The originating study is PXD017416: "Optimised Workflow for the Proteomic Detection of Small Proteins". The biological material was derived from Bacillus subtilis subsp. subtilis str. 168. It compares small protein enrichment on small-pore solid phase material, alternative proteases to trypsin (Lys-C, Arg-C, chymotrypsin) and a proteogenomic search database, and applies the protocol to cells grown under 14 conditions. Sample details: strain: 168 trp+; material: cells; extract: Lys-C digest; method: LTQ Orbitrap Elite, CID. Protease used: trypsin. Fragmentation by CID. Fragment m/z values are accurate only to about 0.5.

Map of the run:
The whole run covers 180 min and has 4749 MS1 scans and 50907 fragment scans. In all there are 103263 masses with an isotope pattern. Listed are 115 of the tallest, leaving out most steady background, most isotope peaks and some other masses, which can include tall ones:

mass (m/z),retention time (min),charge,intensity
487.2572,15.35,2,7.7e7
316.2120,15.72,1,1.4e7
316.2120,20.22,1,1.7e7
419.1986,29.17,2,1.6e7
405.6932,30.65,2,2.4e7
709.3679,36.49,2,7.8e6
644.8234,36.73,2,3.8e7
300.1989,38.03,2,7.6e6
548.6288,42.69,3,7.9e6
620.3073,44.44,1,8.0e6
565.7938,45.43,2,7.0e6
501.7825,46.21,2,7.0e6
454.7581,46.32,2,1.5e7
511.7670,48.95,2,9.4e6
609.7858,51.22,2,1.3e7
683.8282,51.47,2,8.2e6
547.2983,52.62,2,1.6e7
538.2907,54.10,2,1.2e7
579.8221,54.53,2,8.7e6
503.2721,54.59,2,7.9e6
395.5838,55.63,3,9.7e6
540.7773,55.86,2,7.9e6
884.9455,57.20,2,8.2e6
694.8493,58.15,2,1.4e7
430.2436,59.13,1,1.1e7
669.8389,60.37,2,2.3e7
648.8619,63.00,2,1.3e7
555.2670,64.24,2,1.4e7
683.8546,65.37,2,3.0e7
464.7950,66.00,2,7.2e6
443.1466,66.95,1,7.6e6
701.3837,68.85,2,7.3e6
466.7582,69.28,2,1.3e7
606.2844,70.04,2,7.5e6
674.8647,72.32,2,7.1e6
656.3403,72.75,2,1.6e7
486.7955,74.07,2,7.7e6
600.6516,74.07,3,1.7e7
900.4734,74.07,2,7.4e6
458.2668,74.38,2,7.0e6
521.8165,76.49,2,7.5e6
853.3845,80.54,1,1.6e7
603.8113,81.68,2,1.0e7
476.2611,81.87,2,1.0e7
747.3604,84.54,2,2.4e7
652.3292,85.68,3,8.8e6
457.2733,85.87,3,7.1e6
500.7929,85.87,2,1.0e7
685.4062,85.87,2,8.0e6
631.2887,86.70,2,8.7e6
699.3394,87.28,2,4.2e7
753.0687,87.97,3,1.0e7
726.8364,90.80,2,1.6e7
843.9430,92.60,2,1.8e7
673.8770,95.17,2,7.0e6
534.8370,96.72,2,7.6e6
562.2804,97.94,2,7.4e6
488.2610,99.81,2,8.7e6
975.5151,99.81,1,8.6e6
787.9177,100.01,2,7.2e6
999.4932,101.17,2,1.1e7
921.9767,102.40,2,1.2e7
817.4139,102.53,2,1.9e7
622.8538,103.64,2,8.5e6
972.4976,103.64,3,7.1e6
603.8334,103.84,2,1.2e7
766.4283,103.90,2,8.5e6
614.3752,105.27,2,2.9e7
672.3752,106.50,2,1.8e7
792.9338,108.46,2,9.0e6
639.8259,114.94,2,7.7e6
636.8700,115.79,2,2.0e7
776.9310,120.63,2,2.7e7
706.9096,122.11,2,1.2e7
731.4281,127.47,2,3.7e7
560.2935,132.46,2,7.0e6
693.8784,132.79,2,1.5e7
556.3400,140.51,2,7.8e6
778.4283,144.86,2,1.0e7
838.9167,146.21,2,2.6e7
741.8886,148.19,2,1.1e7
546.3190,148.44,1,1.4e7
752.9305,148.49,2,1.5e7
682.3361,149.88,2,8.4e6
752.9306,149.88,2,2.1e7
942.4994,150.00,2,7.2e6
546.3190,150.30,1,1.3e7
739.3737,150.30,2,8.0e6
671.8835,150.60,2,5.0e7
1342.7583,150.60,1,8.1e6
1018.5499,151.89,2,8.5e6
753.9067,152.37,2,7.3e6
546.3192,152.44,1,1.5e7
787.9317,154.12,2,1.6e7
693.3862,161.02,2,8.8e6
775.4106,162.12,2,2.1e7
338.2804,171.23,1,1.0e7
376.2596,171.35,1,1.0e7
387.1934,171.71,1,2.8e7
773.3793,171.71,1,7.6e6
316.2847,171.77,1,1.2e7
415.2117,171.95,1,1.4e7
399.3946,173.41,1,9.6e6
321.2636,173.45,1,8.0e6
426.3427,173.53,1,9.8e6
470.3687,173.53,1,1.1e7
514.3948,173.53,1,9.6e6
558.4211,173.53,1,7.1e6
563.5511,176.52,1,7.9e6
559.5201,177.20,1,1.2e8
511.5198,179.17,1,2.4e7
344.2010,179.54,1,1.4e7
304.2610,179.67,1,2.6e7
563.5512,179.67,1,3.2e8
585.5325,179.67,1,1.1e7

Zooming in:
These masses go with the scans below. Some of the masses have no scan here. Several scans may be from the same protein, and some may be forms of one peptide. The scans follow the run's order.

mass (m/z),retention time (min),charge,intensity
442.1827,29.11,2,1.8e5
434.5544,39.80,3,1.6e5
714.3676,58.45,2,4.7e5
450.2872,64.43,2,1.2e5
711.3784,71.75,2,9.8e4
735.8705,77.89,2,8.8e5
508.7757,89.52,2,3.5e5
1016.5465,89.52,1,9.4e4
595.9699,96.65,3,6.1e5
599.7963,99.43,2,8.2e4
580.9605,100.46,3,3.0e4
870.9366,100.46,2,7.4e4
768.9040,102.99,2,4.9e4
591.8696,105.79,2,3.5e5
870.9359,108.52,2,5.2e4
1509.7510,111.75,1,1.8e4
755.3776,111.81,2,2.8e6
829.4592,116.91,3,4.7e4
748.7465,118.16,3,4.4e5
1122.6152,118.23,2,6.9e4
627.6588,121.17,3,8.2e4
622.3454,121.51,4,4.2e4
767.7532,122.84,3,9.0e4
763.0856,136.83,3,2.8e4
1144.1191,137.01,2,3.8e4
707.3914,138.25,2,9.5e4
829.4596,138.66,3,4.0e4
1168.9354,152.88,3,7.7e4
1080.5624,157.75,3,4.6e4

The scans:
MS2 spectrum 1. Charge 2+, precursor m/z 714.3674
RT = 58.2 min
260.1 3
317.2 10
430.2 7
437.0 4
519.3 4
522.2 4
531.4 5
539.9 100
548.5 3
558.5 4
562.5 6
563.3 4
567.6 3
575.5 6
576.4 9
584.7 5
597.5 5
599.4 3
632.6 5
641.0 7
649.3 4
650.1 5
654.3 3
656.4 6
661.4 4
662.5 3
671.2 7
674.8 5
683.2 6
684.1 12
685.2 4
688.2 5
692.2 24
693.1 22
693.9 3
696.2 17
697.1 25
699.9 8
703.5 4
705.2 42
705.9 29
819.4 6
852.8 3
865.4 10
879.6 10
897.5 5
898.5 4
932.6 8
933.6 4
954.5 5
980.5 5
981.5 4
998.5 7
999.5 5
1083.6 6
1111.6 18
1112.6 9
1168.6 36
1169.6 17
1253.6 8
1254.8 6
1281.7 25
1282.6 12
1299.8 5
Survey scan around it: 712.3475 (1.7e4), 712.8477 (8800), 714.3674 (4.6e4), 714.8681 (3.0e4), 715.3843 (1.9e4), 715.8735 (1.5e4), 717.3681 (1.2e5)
Peak labels: 260.1: y2, 317.2: y3, 430.2: y4, 531.4: y5, 539.9: y10^2+, 563.3: b5, 597.5: y11^2+, 705.2: precursor-18^2+, 865.4: y8, 879.6: b8-18, 897.5: b8, 898.5: b8 isotope, 980.5: b9-18, 998.5: b9, 999.5: b9 isotope, 1111.6: b10, 1112.6: b10 isotope, 1168.6: b11, 1169.6: b11 isotope, 1281.7: b12, 1282.6: b12 isotope
Candidate: SFDGRGNYTLGIK
How sure: 0.99
Source protein: Large ribosomal subunit protein uL5 (rplE, P12877)

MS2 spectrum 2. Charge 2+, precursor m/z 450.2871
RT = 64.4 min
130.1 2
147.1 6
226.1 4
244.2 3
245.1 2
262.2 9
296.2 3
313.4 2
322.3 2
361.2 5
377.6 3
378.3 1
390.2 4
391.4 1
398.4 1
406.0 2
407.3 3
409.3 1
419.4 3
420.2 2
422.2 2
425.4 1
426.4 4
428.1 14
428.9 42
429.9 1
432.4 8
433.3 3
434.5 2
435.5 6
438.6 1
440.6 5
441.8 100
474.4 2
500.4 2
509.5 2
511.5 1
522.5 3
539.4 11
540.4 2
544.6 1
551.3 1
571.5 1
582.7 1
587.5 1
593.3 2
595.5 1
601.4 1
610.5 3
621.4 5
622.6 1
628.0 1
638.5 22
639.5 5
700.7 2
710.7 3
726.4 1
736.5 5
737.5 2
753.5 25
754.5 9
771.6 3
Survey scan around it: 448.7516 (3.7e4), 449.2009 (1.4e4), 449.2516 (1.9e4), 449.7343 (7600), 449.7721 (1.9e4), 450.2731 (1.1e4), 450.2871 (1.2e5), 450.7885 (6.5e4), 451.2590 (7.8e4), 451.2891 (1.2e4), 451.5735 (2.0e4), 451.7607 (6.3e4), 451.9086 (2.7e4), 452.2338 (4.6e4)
Peak labels: 147.1: y1, 244.2: y2-18, 262.2: y2, 296.2: b2-17, 361.2: y3, 426.4: b3, 474.4: y4, 522.5: b4-17, 539.4: b4, 540.4: b4 isotope, 610.5: a5, 621.4: b5-17, 622.6: b5-17 isotope, 638.5: b5, 639.5: b5 isotope, 736.5: b6-17, 737.5: b6-17 isotope, 753.5: b6, 754.5: b6 isotope
Candidate: [+43.0058]-RLILVDK
How sure: 0.85
Other contenders: anything else (prob. 0.15)
Source protein: Uncharacterized protein YjqA (yjqA, O34593) (or a close relative)

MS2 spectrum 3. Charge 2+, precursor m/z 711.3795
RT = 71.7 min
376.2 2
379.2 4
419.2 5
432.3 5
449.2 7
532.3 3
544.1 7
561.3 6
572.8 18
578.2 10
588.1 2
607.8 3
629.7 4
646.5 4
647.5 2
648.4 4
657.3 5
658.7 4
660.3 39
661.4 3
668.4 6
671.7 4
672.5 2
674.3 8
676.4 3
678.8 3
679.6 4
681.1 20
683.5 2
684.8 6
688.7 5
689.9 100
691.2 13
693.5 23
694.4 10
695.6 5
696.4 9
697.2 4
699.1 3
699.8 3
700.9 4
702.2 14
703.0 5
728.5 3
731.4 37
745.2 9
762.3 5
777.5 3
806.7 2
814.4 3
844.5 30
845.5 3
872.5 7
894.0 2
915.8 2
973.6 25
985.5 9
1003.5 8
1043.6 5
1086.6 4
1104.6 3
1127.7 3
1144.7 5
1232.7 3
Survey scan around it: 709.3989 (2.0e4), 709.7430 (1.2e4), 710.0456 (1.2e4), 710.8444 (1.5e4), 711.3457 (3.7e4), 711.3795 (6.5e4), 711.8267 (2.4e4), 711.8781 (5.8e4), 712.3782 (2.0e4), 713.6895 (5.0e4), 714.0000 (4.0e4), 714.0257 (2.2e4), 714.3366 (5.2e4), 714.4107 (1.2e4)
Peak labels: 379.2: y3, 432.3: b3-17, 449.2: b3, 561.3: b4-17, 572.8: y10^2+, 578.2: b4, 660.3: y6, 661.4: y6 isotope, 674.3: b5-17, 691.2: b5, 702.2: precursor-18^2+, 731.4: y7, 762.3: b6, 844.5: y8, 845.5: y8 isotope, 973.6: y9, 1043.6: b9, 1144.7: y10
Candidate: YNK[+43.0058]EIAPALMTK
How sure: 0.90
Source protein: Large ribosomal subunit protein uL5 (rplE, P12877)

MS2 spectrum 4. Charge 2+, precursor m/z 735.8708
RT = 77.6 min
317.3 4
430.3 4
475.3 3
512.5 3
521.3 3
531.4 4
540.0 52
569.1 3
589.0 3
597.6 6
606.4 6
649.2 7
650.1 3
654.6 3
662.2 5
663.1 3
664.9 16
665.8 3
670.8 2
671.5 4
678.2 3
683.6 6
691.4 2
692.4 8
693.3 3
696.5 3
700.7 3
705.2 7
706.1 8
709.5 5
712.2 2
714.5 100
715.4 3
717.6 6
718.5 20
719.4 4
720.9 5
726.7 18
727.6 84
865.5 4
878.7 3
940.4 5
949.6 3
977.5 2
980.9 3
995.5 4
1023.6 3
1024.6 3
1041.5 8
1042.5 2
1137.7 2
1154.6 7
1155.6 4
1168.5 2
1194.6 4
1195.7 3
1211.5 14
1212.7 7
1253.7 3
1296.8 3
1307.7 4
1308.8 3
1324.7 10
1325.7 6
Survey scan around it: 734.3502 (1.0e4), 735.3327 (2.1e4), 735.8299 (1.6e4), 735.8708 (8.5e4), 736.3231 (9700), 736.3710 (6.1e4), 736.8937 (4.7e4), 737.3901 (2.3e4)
Compared with scan 1, this peptide measures about 43.01 Da heavier. Recurring here: that scan's y3, y4, y5, y8 and y10^2+. Moved by the same mass: that scan's b5 to 606.4, b8 to 940.4, b9 to 1041.5, b10 to 1154.6, b11 to 1211.5.
Peak labels: 317.3: y3, 430.3: y4, 531.4: y5, 540.0: y10^2+, 606.4: b5, 726.7: precursor-18^2+, 865.5: y8, 940.4: b8, 1041.5: b9, 1042.5: b9 isotope, 1154.6: b10, 1155.6: b10 isotope, 1194.6: b11-17, 1195.7: b11-17 isotope, 1211.5: b11, 1212.7: b11 isotope, 1307.7: b12-17, 1308.8: b12-17 isotope, 1324.7: b12, 1325.7: b12 isotope
Candidate: [+43.0058]-SFDGRGNYTLGIK
How sure: 0.90
Source protein: Large ribosomal subunit protein uL5 (rplE, P12877)

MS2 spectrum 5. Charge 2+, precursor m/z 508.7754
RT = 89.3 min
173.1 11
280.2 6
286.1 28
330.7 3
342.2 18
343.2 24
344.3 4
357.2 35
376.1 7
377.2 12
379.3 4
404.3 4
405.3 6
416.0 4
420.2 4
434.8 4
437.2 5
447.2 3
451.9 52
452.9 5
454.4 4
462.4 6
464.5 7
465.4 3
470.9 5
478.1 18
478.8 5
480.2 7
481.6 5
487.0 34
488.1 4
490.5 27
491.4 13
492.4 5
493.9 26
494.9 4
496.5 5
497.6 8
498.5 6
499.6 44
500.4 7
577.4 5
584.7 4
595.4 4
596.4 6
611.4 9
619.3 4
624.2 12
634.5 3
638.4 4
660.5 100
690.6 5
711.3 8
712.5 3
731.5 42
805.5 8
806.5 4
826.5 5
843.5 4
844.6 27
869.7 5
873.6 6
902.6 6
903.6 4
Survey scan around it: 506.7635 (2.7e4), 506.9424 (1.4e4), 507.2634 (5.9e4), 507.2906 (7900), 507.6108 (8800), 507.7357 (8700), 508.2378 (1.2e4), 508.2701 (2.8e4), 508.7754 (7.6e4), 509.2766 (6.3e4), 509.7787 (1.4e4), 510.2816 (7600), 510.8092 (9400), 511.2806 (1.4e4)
Compared with scan 3, this peptide measures about 405.21 Da lighter. Recurring here: that scan's y3, y6, y7 and y8. Shifted by that mass: scan 3's b4 to 173.1 (b1 here), b5 to 286.1 (b2 here), b6 to 357.2 (b3 here), b9 to 638.4 (b6 here).
Peak labels: 173.1: b1, 286.1: b2, 357.2: b3, 379.3: y3, 454.4: b4, 499.6: precursor-18^2+, 638.4: b6, 660.5: y6, 731.5: y7, 826.5: y8-18, 844.6: y8
Candidate: [+43.0058]-EIAPALMTK
How sure: 0.90
Source protein: Large ribosomal subunit protein uL5 (rplE, P12877)

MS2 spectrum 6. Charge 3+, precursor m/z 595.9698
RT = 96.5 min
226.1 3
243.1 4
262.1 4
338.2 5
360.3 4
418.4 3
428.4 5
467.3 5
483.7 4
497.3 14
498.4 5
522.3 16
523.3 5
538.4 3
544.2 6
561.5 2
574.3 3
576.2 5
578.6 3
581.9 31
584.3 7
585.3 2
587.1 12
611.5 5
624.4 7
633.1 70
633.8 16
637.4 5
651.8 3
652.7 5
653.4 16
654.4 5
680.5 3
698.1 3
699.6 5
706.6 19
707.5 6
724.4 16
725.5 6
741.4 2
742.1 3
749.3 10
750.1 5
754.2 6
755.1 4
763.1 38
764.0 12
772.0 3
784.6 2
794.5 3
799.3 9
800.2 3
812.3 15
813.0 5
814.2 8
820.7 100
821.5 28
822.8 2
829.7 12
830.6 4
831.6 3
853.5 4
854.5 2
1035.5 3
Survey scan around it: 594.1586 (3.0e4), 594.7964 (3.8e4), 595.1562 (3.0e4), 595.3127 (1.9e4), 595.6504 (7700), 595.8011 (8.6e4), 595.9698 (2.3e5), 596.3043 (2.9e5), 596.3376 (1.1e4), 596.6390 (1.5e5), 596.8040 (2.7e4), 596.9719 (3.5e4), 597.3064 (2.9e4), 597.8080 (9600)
Peak labels: 226.1: b2-18, 262.1: y2, 428.4: b7^2+, 522.3: y4, 523.3: y4 isotope, 544.2: y8^2+, 633.1: b10^2+, 706.6: b11^2+ or y11-18^2+, 763.1: b12^2+, 772.0: y12^2+, 820.7: b13^2+
Candidate: [+43.0058]-VTLRGERMYDFLDK
How sure: 0.85
Other contenders: anything else (prob. 0.15)
Source protein: Large ribosomal subunit protein uL5 (rplE, P12877)

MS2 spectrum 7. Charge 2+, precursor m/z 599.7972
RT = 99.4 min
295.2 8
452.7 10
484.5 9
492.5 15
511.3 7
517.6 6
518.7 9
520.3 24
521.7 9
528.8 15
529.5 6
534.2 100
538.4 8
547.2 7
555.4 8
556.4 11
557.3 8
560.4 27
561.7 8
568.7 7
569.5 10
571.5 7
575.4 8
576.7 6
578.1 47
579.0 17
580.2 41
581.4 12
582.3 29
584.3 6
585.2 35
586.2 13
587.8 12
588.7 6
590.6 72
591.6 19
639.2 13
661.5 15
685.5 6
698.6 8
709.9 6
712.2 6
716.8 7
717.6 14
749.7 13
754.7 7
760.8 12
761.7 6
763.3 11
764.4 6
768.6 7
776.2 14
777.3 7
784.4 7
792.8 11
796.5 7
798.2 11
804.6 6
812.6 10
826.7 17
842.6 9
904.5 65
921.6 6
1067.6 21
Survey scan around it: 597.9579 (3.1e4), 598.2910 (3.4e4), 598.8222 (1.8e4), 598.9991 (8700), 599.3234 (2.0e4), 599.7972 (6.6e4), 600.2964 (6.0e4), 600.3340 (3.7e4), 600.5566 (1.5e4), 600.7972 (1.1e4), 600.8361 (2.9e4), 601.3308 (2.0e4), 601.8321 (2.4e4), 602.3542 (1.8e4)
Peak labels: 295.2: y2, 520.3: y4-18, 534.2: b9^2+ or y9-18^2+, 538.4: y4, 560.4: b5, 590.6: precursor-18^2+, 639.2: y5, 661.5: b6, 904.5: b8, 1067.6: b9
Candidate: [+43.0058]-AARAFTDQYI
How sure: 0.35
Other contenders: anything else (prob. 0.65)
Source protein: Phospholipase YtpA (ytpA, O34705), if the peptide is right

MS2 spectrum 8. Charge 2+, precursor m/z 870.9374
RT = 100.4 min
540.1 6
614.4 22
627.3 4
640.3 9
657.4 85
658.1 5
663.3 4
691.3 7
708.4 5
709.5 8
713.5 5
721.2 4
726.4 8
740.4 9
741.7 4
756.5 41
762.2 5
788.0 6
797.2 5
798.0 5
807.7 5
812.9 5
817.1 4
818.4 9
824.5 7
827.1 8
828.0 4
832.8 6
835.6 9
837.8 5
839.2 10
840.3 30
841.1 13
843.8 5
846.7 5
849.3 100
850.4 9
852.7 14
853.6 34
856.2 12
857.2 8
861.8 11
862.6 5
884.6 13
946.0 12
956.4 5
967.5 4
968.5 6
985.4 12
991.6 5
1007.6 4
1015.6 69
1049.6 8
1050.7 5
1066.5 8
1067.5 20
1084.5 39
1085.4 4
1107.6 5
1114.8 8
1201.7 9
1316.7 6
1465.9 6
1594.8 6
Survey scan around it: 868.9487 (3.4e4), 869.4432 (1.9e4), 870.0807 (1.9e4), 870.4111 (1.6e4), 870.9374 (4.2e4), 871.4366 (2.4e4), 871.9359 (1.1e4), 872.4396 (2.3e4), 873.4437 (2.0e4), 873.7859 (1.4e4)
Peak labels: 540.1: b4, 627.3: b5, 640.3: y5-17, 657.4: y5, 708.4: b6-18, 726.4: b6, 740.4: y12^2+, 756.5: y6, 839.2: b7-18, 840.3: b7-17, 861.8: precursor-18^2+, 884.6: y7, 967.5: b8-18, 968.5: b8-17, 985.4: b8, 1015.6: y8, 1066.5: b9-18, 1067.5: b9-17, 1084.5: b9, 1085.4: b9 isotope, 1114.8: y9, 1201.7: y10, 1316.7: y11, 1465.9: b12, 1594.8: b13
Candidate: FNYDSVMQVPK[+43.0058]IEK
How sure: 0.90
Source protein: Large ribosomal subunit protein uL5 (rplE, P12877)

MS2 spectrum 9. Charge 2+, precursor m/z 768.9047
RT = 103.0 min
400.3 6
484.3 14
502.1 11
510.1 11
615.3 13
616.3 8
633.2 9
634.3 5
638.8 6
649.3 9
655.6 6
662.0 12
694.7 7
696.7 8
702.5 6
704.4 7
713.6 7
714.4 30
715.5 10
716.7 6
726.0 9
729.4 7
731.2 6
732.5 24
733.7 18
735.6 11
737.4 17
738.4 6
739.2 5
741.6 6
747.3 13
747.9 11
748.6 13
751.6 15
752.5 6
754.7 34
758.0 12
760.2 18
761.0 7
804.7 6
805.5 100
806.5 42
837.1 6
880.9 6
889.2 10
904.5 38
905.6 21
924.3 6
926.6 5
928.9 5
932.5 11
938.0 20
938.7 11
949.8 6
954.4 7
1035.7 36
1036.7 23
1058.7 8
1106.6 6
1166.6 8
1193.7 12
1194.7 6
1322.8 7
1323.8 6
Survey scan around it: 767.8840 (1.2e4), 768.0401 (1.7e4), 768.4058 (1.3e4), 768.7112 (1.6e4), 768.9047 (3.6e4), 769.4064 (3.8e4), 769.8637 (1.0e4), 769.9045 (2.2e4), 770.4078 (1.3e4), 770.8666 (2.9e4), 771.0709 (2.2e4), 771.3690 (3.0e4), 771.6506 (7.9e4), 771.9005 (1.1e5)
Peak labels: 484.3: b5-18, 615.3: b6-18, 662.0: y12^2+, 704.4: a7, 714.4: b7-18, 715.5: b7-18 isotope, 732.5: b7, 760.2: precursor-18^2+, 805.5: y7, 806.5: y7 isotope, 904.5: y8, 905.6: y8 isotope, 1035.7: y9, 1036.7: y9 isotope, 1106.6: y10, 1193.7: y11, 1194.7: y11 isotope, 1322.8: y12, 1323.8: y12 isotope
Candidate: TIESAMVPTEAFLK
How sure: 0.90
Source protein: Phospholipase YtpA (ytpA, O34705)

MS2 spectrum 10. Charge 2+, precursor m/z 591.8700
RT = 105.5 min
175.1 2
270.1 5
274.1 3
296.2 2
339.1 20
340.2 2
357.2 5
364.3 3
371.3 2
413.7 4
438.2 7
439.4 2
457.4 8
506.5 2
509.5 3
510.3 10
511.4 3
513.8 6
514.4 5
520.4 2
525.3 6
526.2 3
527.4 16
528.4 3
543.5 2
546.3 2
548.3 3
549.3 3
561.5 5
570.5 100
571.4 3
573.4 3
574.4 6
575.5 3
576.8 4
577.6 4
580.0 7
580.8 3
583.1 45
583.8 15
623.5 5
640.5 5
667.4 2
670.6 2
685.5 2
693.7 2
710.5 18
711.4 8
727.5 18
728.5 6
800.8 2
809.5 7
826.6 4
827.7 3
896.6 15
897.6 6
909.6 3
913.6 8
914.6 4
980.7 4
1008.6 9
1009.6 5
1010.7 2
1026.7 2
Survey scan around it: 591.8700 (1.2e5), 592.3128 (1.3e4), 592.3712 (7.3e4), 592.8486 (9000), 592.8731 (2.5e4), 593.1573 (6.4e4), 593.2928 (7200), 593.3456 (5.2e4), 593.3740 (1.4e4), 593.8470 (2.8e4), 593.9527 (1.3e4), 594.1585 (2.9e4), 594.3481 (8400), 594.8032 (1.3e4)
Peak labels: 175.1: y1, 270.1: b2, 274.1: y2, 339.1: b3-18, 357.2: b3, 364.3: y6^2+, 413.7: y7^2+, 438.2: b4-18, 439.4: b4-18 isotope, 457.4: y8^2+, 510.3: y4-17, 511.4: y4-17 isotope, 513.8: y9^2+, 525.3: b5-18, 526.2: b5-18 isotope, 527.4: y4, 528.4: y4 isotope, 543.5: b5, 583.1: precursor-18^2+, 583.8: precursor-17^2+, 623.5: y5-17, 640.5: y5, 710.5: y6-17, 711.4: y6-17 isotope, 727.5: y6, 728.5: y6 isotope, 809.5: y7-17, 826.6: y7, 896.6: y8-17, 897.6: y8-17 isotope, 909.6: b8, 913.6: y8, 914.6: y8 isotope, 980.7: a9, 1008.6: b9, 1026.7: y9
Candidate: [+43.0058]-LISVSLPRVR
How sure: 0.90
Source protein: Large ribosomal subunit protein uL5 (rplE, P12877)

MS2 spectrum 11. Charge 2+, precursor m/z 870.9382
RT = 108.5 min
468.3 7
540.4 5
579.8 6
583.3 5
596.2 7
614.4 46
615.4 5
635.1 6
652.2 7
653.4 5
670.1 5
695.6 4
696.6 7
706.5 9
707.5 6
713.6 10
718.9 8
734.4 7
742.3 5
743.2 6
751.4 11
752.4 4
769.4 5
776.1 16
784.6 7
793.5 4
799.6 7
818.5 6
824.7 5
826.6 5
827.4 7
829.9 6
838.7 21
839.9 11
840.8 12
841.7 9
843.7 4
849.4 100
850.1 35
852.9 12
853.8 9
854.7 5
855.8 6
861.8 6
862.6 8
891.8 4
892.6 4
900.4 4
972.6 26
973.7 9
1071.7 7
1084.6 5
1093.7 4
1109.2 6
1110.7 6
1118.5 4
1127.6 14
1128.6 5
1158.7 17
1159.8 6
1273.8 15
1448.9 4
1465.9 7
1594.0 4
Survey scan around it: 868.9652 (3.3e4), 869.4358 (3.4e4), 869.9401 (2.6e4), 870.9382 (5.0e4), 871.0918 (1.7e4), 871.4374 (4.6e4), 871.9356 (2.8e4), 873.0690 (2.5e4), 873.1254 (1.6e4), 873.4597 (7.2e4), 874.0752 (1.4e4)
Peak labels: 468.3: b3, 583.3: b4, 614.4: y5, 615.4: y5 isotope, 652.2: b5-18, 695.6: y6-18, 696.6: y6-17, 713.6: y6, 751.4: b6-18, 769.4: b6, 776.1: y13^2+, 900.4: b7, 972.6: y8, 973.7: y8 isotope, 1071.7: y9, 1127.6: b9, 1128.6: b9 isotope, 1158.7: y10, 1159.8: y10 isotope, 1273.8: y11, 1448.9: b12-17, 1465.9: b12
Candidate: [+43.0058]-FNYDSVMQVPKIEK
How sure: 0.90
Source protein: Large ribosomal subunit protein uL5 (rplE, P12877)

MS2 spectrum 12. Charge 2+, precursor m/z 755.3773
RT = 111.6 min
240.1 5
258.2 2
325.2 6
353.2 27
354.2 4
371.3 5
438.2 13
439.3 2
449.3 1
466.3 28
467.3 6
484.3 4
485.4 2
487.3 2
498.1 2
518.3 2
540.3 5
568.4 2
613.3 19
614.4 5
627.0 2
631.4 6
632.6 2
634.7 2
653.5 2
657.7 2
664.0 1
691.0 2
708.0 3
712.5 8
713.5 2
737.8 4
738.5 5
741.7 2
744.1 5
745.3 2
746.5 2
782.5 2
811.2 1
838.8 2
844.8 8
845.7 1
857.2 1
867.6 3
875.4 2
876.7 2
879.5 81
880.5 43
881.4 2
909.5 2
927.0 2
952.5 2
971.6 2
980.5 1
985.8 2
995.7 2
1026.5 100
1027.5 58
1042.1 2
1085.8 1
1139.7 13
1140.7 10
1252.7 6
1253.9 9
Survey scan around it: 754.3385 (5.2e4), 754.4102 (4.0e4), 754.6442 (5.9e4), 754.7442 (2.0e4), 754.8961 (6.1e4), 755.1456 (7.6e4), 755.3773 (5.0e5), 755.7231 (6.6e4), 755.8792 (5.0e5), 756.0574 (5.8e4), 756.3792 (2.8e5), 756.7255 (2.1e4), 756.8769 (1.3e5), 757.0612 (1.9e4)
Peak labels: 240.1: b2-18, 258.2: b2, 353.2: b3-18, 371.3: b3, 466.3: b4-18, 484.3: b4, 485.4: b4 isotope, 540.3: y4, 613.3: b5-18, 627.0: y10^2+, 631.4: b5, 632.6: b5 isotope, 653.5: y5, 691.0: y11^2+, 782.5: y6, 879.5: y7, 880.5: y7 isotope, 1026.5: y8, 1027.5: y8 isotope, 1139.7: y9, 1140.7: y9 isotope, 1252.7: y10
Candidate: EQLIFPEIDYDK
How sure: 0.99
Source protein: Large ribosomal subunit protein uL5 (rplE, P12877)

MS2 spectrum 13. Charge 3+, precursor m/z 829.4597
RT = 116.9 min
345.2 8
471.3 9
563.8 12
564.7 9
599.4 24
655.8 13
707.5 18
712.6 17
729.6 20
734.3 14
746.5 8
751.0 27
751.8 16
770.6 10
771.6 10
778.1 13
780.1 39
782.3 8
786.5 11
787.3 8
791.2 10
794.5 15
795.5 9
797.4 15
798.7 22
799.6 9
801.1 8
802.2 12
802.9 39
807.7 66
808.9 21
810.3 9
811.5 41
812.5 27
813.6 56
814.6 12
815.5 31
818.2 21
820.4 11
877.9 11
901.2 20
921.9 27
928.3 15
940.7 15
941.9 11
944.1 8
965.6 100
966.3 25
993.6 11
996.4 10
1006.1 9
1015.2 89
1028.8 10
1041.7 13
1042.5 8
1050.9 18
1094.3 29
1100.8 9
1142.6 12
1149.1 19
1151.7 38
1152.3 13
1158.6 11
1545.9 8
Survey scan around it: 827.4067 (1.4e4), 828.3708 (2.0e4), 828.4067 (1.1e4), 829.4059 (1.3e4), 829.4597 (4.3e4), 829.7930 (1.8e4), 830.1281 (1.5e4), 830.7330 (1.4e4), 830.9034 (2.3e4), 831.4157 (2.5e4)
Peak labels: nothing assigned
Candidate: no peptide assigned

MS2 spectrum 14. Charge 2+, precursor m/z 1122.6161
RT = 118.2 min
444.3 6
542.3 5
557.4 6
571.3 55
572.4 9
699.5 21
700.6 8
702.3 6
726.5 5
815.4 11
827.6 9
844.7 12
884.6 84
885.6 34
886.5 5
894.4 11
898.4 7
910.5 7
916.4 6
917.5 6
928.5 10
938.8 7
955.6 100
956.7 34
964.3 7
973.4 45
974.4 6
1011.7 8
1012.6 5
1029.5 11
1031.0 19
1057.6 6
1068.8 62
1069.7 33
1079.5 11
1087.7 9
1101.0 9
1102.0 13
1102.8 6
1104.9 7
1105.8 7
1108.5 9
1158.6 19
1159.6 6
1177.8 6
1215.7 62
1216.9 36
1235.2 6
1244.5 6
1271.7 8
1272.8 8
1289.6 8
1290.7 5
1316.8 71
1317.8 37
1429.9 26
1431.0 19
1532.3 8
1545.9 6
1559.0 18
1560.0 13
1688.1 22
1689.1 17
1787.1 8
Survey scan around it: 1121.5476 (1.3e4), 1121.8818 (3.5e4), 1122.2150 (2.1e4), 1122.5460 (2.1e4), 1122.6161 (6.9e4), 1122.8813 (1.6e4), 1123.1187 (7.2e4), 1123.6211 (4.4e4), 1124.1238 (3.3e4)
Peak labels: 557.4: b6, 571.3: y5, 572.4: y5 isotope, 699.5: y6, 700.6: y6 isotope, 815.4: b8, 827.6: y7, 844.7: y15^2+, 884.6: y8, 885.6: y8 isotope, 894.4: y16^2+, 910.5: b9-18, 928.5: b9, 955.6: y9, 956.7: y9 isotope, 973.4: y18^2+, 1011.7: b10-18, 1029.5: b10, 1031.0: y19^2+, 1068.8: y10, 1069.7: y10 isotope, 1158.6: b11-18, 1159.6: b11-18 isotope, 1215.7: y11, 1216.9: y11 isotope, 1271.7: b12-18, 1272.8: b12-18 isotope, 1289.6: b12, 1290.7: b12 isotope, 1316.8: y12, 1317.8: y12 isotope, 1429.9: y13, 1431.0: y13 isotope, 1545.9: b15, 1559.0: y14, 1560.0: y14 isotope, 1688.1: y15, 1689.1: y15 isotope, 1787.1: y16
Candidate: AIDSAVEELTFIAGQKPVVTR
How sure: 0.99
Source protein: Large ribosomal subunit protein uL5 (rplE, P12877)

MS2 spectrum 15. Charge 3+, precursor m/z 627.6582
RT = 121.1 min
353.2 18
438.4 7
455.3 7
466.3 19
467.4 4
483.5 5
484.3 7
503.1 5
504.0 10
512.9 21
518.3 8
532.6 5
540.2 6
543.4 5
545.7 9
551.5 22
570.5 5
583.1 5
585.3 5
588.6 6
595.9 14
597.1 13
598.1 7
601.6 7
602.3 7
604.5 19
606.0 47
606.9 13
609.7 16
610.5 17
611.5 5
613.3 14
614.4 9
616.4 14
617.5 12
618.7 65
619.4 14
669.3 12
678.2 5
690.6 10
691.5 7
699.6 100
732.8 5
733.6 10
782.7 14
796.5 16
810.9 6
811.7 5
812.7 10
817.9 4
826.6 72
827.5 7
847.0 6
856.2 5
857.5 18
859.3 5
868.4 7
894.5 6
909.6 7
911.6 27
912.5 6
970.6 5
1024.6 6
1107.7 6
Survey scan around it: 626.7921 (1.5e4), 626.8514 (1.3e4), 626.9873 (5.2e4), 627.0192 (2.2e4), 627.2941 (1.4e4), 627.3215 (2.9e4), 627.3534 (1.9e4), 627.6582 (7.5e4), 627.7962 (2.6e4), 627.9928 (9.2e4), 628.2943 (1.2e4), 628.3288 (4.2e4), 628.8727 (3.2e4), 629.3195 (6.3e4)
Relative to scan 12, this peptide measures about 371.21 Da heavier. Recurring here: scan 12's b4. Moved by the same mass, divided by the ion's charge: that scan's y4 to 911.6 (y7 here), y5 to 1024.6 (y8 here), y10^2+ to 812.7 (y13^2+ here).
Peak labels: 353.2: b3-18, 466.3: b4-18, 484.3: b4, 504.0: y8-18^2+, 512.9: y8^2+, 518.3: y4, 543.4: b9^2+, 613.3: b5-18, 690.6: y11-18^2+, 699.6: y11^2+, 796.5: y6, 812.7: y13^2+, 857.5: b7, 911.6: y7, 912.5: y7 isotope, 970.6: b8, 1024.6: y8
Candidate: EQLIFPEIDYDK[+43.0058]VTK
How sure: 0.80
Other contenders: EQLIFPEIDYDKVTK[+43.0058] (prob. 0.05); anything else (prob. 0.15)
Source protein: Large ribosomal subunit protein uL5 (rplE, P12877)

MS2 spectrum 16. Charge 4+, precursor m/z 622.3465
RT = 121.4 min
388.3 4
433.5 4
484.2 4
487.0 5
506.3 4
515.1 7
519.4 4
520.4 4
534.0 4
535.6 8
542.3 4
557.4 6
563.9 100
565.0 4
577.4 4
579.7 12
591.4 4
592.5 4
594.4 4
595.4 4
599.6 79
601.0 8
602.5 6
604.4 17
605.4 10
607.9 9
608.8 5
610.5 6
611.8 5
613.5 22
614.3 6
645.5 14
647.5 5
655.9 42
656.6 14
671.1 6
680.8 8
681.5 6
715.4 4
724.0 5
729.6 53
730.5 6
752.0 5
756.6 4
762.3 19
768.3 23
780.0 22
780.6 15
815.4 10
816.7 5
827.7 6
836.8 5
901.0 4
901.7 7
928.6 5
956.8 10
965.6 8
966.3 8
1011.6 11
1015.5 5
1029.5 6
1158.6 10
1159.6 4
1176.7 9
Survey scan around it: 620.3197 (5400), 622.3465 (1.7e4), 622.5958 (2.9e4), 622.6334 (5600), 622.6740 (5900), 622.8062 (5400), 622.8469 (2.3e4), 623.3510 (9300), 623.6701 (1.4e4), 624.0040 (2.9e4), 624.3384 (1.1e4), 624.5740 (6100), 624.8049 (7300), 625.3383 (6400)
Relative to scan 14, this peptide measures about 242.14 Da heavier. Recurring here: scan 14's b8, b9 and b10. Shifted by that mass, divided by the ion's charge: scan 14's y15^2+ to 965.6 (y17^2+ here).
Peak labels: 535.6: y9^2+, 563.9: y10^2+, 599.6: y11^2+, 645.5: b12^2+, 655.9: y12^2+, 680.8: b13^2+, 729.6: y13^2+, 768.3: y21^3+, 780.0: y14^2+, 815.4: b8, 901.0: y16^2+, 928.6: b9, 956.8: y17-18^2+ or b18^2+, 965.6: y17^2+, 1011.6: b10-18, 1029.5: b10, 1158.6: b11-18, 1159.6: b11-18 isotope, 1176.7: b11
Candidate: AIDSAVEELTFIAGQK[+43.0058]PVVTRAK
How sure: 0.60
Other contenders: AIDSAVEELTFIAGQKPVVTRAK[+43.0058] (prob. 0.15); anything else (prob. 0.25)
Source protein: Large ribosomal subunit protein uL5 (rplE, P12877), if the peptide is right

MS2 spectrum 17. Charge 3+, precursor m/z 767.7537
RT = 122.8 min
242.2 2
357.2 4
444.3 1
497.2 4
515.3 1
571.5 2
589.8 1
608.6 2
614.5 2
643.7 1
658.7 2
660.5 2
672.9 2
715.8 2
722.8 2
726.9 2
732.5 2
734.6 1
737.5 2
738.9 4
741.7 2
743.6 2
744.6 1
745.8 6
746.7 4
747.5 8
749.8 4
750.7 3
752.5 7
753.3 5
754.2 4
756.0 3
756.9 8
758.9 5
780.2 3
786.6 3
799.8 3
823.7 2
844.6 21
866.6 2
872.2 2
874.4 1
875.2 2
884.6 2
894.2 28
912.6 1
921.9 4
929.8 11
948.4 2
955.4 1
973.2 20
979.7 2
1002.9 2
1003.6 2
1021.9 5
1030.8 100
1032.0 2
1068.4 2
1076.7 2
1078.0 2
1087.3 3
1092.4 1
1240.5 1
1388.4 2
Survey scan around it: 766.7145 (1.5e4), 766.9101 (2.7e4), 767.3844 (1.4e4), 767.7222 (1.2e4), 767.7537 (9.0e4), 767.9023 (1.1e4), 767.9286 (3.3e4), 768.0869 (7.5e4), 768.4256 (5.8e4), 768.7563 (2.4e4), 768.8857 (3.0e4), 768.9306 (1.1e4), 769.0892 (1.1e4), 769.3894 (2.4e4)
Relative to scan 14, this peptide measures about 57.02 Da heavier. The peaks in common include that scan's y15^2+, y16^2+, y18^2+ and y19^2+.
Peak labels: 242.2: b2, 497.2: b5-18, 780.2: y14^2+, 844.6: y15^2+, 894.2: y16^2+, 929.8: y17^2+, 973.2: y18^2+, 1030.8: y19^2+, 1087.3: y20^2+
Candidate: [+57.0215]-AIDSAVEELTFIAGQKPVVTR
How sure: 0.85
Other contenders: anything else (prob. 0.15)
Source protein: Large ribosomal subunit protein uL5 (rplE, P12877)

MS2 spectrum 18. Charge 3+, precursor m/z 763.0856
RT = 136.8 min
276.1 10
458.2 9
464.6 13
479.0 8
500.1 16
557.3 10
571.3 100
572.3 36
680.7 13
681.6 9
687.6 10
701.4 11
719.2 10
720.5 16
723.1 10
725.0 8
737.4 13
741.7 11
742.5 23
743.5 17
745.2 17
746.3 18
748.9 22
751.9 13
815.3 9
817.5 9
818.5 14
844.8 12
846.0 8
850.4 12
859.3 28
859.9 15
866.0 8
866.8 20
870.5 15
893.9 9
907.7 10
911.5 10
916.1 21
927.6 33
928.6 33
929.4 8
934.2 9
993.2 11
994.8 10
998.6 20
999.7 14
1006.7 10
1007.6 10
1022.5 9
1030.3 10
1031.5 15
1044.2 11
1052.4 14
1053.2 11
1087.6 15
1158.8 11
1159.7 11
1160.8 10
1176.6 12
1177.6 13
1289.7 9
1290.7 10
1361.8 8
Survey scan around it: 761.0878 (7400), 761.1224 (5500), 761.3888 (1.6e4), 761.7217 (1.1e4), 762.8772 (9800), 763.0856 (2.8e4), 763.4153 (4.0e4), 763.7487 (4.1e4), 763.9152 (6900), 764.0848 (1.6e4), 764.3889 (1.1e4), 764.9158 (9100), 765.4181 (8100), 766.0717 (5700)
Against scan 14, the neutral mass is about 43.02 Da heavier. Recurring here: scan 14's b6, b8, b12 and y5. Moved by the same mass, divided by the ion's charge: that scan's y6 to 742.5, y7 to 870.5, y8 to 927.6, y9 to 998.6, y15^2+ to 866.0.
Peak labels: 276.1: y2, 458.2: b5, 500.1: y9^2+, 557.3: b6, 571.3: y5, 572.3: y5 isotope, 680.7: y12^2+, 737.4: y13^2+, 742.5: y6, 815.3: b8, 859.3: b16^2+, 866.0: y15^2+, 870.5: y7, 907.7: b17^2+, 927.6: y8, 994.8: y18^2+, 998.6: y9, 999.7: y9 isotope, 1006.7: b19^2+, 1052.4: y19^2+, 1176.6: b11, 1289.7: b12, 1290.7: b12 isotope
Candidate: AIDSAVEELTFIAGQK[+43.0058]PVVTR
How sure: 0.90
Source protein: Large ribosomal subunit protein uL5 (rplE, P12877)

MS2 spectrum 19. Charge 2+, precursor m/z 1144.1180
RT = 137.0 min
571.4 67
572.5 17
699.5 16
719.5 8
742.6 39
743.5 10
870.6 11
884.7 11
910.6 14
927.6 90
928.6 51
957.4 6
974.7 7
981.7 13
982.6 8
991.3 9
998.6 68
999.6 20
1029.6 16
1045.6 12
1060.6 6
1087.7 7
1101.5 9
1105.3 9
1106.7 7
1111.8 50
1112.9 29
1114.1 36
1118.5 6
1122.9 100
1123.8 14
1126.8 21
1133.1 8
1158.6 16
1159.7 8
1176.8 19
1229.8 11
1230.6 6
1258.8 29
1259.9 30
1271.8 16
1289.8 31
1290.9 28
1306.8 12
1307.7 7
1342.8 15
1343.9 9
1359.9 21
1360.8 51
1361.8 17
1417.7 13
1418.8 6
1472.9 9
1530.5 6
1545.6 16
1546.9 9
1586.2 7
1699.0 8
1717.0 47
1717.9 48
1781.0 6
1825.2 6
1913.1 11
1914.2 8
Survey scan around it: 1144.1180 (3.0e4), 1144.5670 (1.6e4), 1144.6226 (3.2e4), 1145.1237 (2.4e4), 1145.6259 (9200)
Same neutral mass as scan 18, at another charge and at about the same time. Shared peaks include scan 18's b11, b12, y5, y6, y7, y8 and y9.
Peak labels: 571.4: y5, 572.5: y5 isotope, 742.6: y6, 743.5: y6 isotope, 870.6: y7, 910.6: y8-17 or b9-18, 927.6: y8, 981.7: y9-17, 982.6: y9-17 isotope, 998.6: y9, 999.6: y9 isotope, 1029.6: b10, 1111.8: y10, 1112.9: y10 isotope, 1158.6: b11-18, 1159.7: b11-18 isotope, 1176.8: b11, 1258.8: y11, 1271.8: b12-18, 1289.8: b12, 1290.9: b12 isotope, 1342.8: b13-18 or y12-17, 1359.9: y12, 1360.8: b13, 1361.8: b13 isotope, 1417.7: b14, 1418.8: b14 isotope, 1472.9: y13, 1699.0: b16-18, 1717.0: b16, 1717.9: b16 isotope, 1913.1: b18, 1914.2: b18 isotope
Candidate: AIDSAVEELTFIAGQK[+43.0058]PVVTR
How sure: 0.90
Source protein: Large ribosomal subunit protein uL5 (rplE, P12877)

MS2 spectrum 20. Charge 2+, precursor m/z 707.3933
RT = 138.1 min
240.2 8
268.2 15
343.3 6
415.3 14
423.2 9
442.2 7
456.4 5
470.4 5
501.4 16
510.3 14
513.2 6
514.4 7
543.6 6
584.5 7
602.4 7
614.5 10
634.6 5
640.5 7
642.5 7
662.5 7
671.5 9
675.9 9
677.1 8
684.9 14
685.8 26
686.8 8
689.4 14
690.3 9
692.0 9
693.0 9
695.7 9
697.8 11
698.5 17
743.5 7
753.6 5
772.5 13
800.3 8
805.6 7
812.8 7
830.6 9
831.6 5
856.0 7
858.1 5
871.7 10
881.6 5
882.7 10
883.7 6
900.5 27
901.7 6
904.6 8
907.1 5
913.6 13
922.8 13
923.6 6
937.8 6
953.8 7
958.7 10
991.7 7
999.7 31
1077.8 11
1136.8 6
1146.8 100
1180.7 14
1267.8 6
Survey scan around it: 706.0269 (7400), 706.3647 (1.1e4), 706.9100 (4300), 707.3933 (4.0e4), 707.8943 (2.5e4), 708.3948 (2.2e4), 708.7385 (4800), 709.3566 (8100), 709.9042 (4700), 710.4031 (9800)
Peak labels: 343.3: b2, 456.4: b3, 501.4: y5, 543.6: b4, 614.5: y6, 671.5: b6, 698.5: precursor-18^2+, 743.5: y7, 772.5: a7, 800.3: b7, 871.7: y9, 913.6: b8, 958.7: y10, 1180.7: b11, 1267.8: b12
Candidate: [+43.0058]-IWISGAELPAVSK
How sure: 0.90
Source protein: Uncharacterized protein YjqA (yjqA, O34593)

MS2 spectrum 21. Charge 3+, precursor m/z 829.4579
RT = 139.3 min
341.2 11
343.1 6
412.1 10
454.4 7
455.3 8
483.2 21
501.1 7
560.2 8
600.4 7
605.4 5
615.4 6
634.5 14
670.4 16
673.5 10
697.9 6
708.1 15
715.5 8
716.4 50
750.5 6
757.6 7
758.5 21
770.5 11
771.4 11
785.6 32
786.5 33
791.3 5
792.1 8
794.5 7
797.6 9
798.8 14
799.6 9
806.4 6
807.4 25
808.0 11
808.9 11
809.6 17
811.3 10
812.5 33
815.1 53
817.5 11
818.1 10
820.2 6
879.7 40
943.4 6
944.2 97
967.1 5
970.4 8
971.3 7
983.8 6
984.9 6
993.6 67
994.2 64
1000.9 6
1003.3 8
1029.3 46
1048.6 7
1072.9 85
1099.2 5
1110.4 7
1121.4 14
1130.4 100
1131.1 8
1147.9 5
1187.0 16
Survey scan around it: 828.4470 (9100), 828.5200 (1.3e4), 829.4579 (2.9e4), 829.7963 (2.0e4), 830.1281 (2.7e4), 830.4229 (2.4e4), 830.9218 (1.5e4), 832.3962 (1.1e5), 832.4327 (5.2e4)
Peak labels: 343.1: b3, 412.1: b4-18, 483.2: b5-18, 501.1: b5, 600.4: b6, 634.5: y12^2+, 673.5: y6, 708.1: y13^2+, 715.5: y20^3+, 758.5: y14^2+, 770.5: y7, 815.1: y15^2+, 879.7: y16^2+, 944.2: y17^2+, 993.6: y18^2+, 1029.3: y19^2+, 1072.9: y20^2+, 1121.4: y21-18^2+, 1130.4: y21^2+, 1187.0: y22^2+
Candidate: [+43.0058]-AIDSAVEELTFIAGQKPVVTRAK
How sure: 0.80
Other contenders: anything else (prob. 0.20)
Source protein: Large ribosomal subunit protein uL5 (rplE, P12877), if the peptide is right

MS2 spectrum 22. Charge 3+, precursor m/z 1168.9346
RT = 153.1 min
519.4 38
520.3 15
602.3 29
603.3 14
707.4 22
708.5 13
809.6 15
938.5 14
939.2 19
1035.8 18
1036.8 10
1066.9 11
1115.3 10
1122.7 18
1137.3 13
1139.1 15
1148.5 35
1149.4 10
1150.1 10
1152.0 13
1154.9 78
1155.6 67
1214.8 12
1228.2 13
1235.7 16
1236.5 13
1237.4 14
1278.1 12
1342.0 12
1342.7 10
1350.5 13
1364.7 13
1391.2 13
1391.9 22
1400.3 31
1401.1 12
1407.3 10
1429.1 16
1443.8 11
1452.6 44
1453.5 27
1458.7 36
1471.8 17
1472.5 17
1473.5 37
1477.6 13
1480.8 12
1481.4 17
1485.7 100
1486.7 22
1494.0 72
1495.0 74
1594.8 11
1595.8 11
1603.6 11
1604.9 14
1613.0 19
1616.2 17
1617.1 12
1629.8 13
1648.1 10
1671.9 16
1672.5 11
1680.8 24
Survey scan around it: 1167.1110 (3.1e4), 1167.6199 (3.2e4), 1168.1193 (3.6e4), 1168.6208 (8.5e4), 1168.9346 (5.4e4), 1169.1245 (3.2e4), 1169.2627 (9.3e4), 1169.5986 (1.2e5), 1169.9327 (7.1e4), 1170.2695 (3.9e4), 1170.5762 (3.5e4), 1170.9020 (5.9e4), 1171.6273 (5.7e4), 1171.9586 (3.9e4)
Peak labels: 519.4: y4, 520.3: y4 isotope, 602.3: b5, 603.3: b5 isotope, 707.4: y6, 708.5: y6 isotope, 809.6: y14^2+, 938.5: y16^2+, 1122.7: b20^2+, 1139.1: y20^2+, 1148.5: y10, 1149.4: y10 isotope, 1235.7: b22^2+, 1350.5: b24^2+, 1452.6: y26^2+, 1494.0: b27^2+, 1616.2: b29^2+, 1629.8: b15
Candidate: [+43.0058]-VRGMDIVIVTTANTDEEARELLTQVGMPFQK
How sure: 0.30
Other contenders: anything else (prob. 0.70)
Source protein: Large ribosomal subunit protein uL5 (rplE, P12877), if the peptide is right

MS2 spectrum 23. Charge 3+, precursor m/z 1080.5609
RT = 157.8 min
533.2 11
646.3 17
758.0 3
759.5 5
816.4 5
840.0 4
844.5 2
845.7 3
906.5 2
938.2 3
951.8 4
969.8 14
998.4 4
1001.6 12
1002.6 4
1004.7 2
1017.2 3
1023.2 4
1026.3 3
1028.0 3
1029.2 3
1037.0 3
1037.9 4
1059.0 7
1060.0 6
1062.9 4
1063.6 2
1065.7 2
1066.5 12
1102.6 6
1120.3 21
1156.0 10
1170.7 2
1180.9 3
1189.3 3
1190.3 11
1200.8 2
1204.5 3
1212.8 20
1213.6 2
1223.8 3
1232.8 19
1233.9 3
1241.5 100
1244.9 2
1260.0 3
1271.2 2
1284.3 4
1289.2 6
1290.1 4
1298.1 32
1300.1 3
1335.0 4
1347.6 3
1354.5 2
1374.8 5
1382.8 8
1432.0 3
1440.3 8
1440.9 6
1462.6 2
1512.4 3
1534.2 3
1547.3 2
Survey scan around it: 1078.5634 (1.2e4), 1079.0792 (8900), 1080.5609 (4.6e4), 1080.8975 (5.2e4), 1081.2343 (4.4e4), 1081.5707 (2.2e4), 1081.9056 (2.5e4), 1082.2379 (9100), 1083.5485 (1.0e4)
Peak labels: 533.2: b5, 646.3: b6, 759.5: b7, 816.4: b8, 840.0: y15^2+, 969.8: y18^2+, 1001.6: b10, 1002.6: b10 isotope, 1026.3: y19^2+, 1120.3: y21^2+, 1156.0: y22^2+, 1212.8: y23^2+, 1241.5: y24^2+, 1298.1: y25^2+, 1382.8: y27^2+, 1440.3: y28^2+, 1547.3: b30^2+
Candidate: [+43.0058]-GFIDGLLGNASTLSTAAVQEELAHILLEGEK
How sure: 0.40
Other contenders: anything else (prob. 0.60)
Source protein: Uncharacterized protein YjqA (yjqA, O34593), if the peptide is right

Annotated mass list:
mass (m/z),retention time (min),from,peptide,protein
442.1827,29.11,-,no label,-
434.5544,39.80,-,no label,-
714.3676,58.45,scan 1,SFDGRGNYTLGIK,rplE
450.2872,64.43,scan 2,[+43.0058]-RLILVDK,yjqA (or a close relative)
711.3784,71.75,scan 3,YNK[+43.0058]EIAPALMTK,rplE
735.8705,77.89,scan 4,[+43.0058]-SFDGRGNYTLGIK,rplE
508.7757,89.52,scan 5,[+43.0058]-EIAPALMTK,rplE
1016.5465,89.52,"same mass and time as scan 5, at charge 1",[+43.0058]-EIAPALMTK,rplE
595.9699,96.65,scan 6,[+43.0058]-VTLRGERMYDFLDK,rplE
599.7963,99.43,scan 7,[+43.0058]-AARAFTDQYI (only a guess),"ytpA, if the peptide is right"
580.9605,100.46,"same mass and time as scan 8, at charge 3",FNYDSVMQVPK[+43.0058]IEK,rplE
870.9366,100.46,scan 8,FNYDSVMQVPK[+43.0058]IEK,rplE
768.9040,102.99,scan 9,TIESAMVPTEAFLK,ytpA
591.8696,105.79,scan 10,[+43.0058]-LISVSLPRVR,rplE
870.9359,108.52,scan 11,[+43.0058]-FNYDSVMQVPKIEK,rplE
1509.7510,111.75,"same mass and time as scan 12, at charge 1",EQLIFPEIDYDK,rplE
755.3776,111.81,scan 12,EQLIFPEIDYDK,rplE
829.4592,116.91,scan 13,no label,-
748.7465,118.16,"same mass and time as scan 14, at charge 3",AIDSAVEELTFIAGQKPVVTR,rplE
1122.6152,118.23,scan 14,AIDSAVEELTFIAGQKPVVTR,rplE
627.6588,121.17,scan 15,EQLIFPEIDYDK[+43.0058]VTK (site uncertain),rplE
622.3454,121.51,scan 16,AIDSAVEELTFIAGQK[+43.0058]PVVTRAK (uncertain),"rplE, if the peptide is right"
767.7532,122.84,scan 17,[+57.0215]-AIDSAVEELTFIAGQKPVVTR,rplE
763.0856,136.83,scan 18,AIDSAVEELTFIAGQK[+43.0058]PVVTR,rplE
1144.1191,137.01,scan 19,AIDSAVEELTFIAGQK[+43.0058]PVVTR,rplE
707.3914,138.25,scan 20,[+43.0058]-IWISGAELPAVSK,yjqA
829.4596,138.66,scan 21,[+43.0058]-AIDSAVEELTFIAGQKPVVTRAK (uncertain),"rplE, if the peptide is right"
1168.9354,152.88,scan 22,[+43.0058]-VRGMDIVIVTTANTDEEARELLTQVGMPFQK (only a guess),"rplE, if the peptide is right"
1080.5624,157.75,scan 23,[+43.0058]-GFIDGLLGNASTLSTAAVQEELAHILLEGEK (only a guess),"yjqA, if the peptide is right"

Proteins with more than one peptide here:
- Scans 1, 3, 4, 5, 6, 8, 10, 11, 12, 14, 15, 17, 18 and 19: 9 peptides of Large ribosomal subunit protein uL5 (rplE, P12877). These scans cover residues 8-33, 49-69, 89-112 and 121-148 of its 179 residues. Scans 16, 21 and 22 may belong here too.
- Scans 2 and 20: 2 peptides of Uncharacterized protein YjqA (yjqA, O34593). These scans cover residues 50-56 and 93-105 of its 125 residues. 1 of the peptides could also come from a close relative. Scan 23 may belong here too.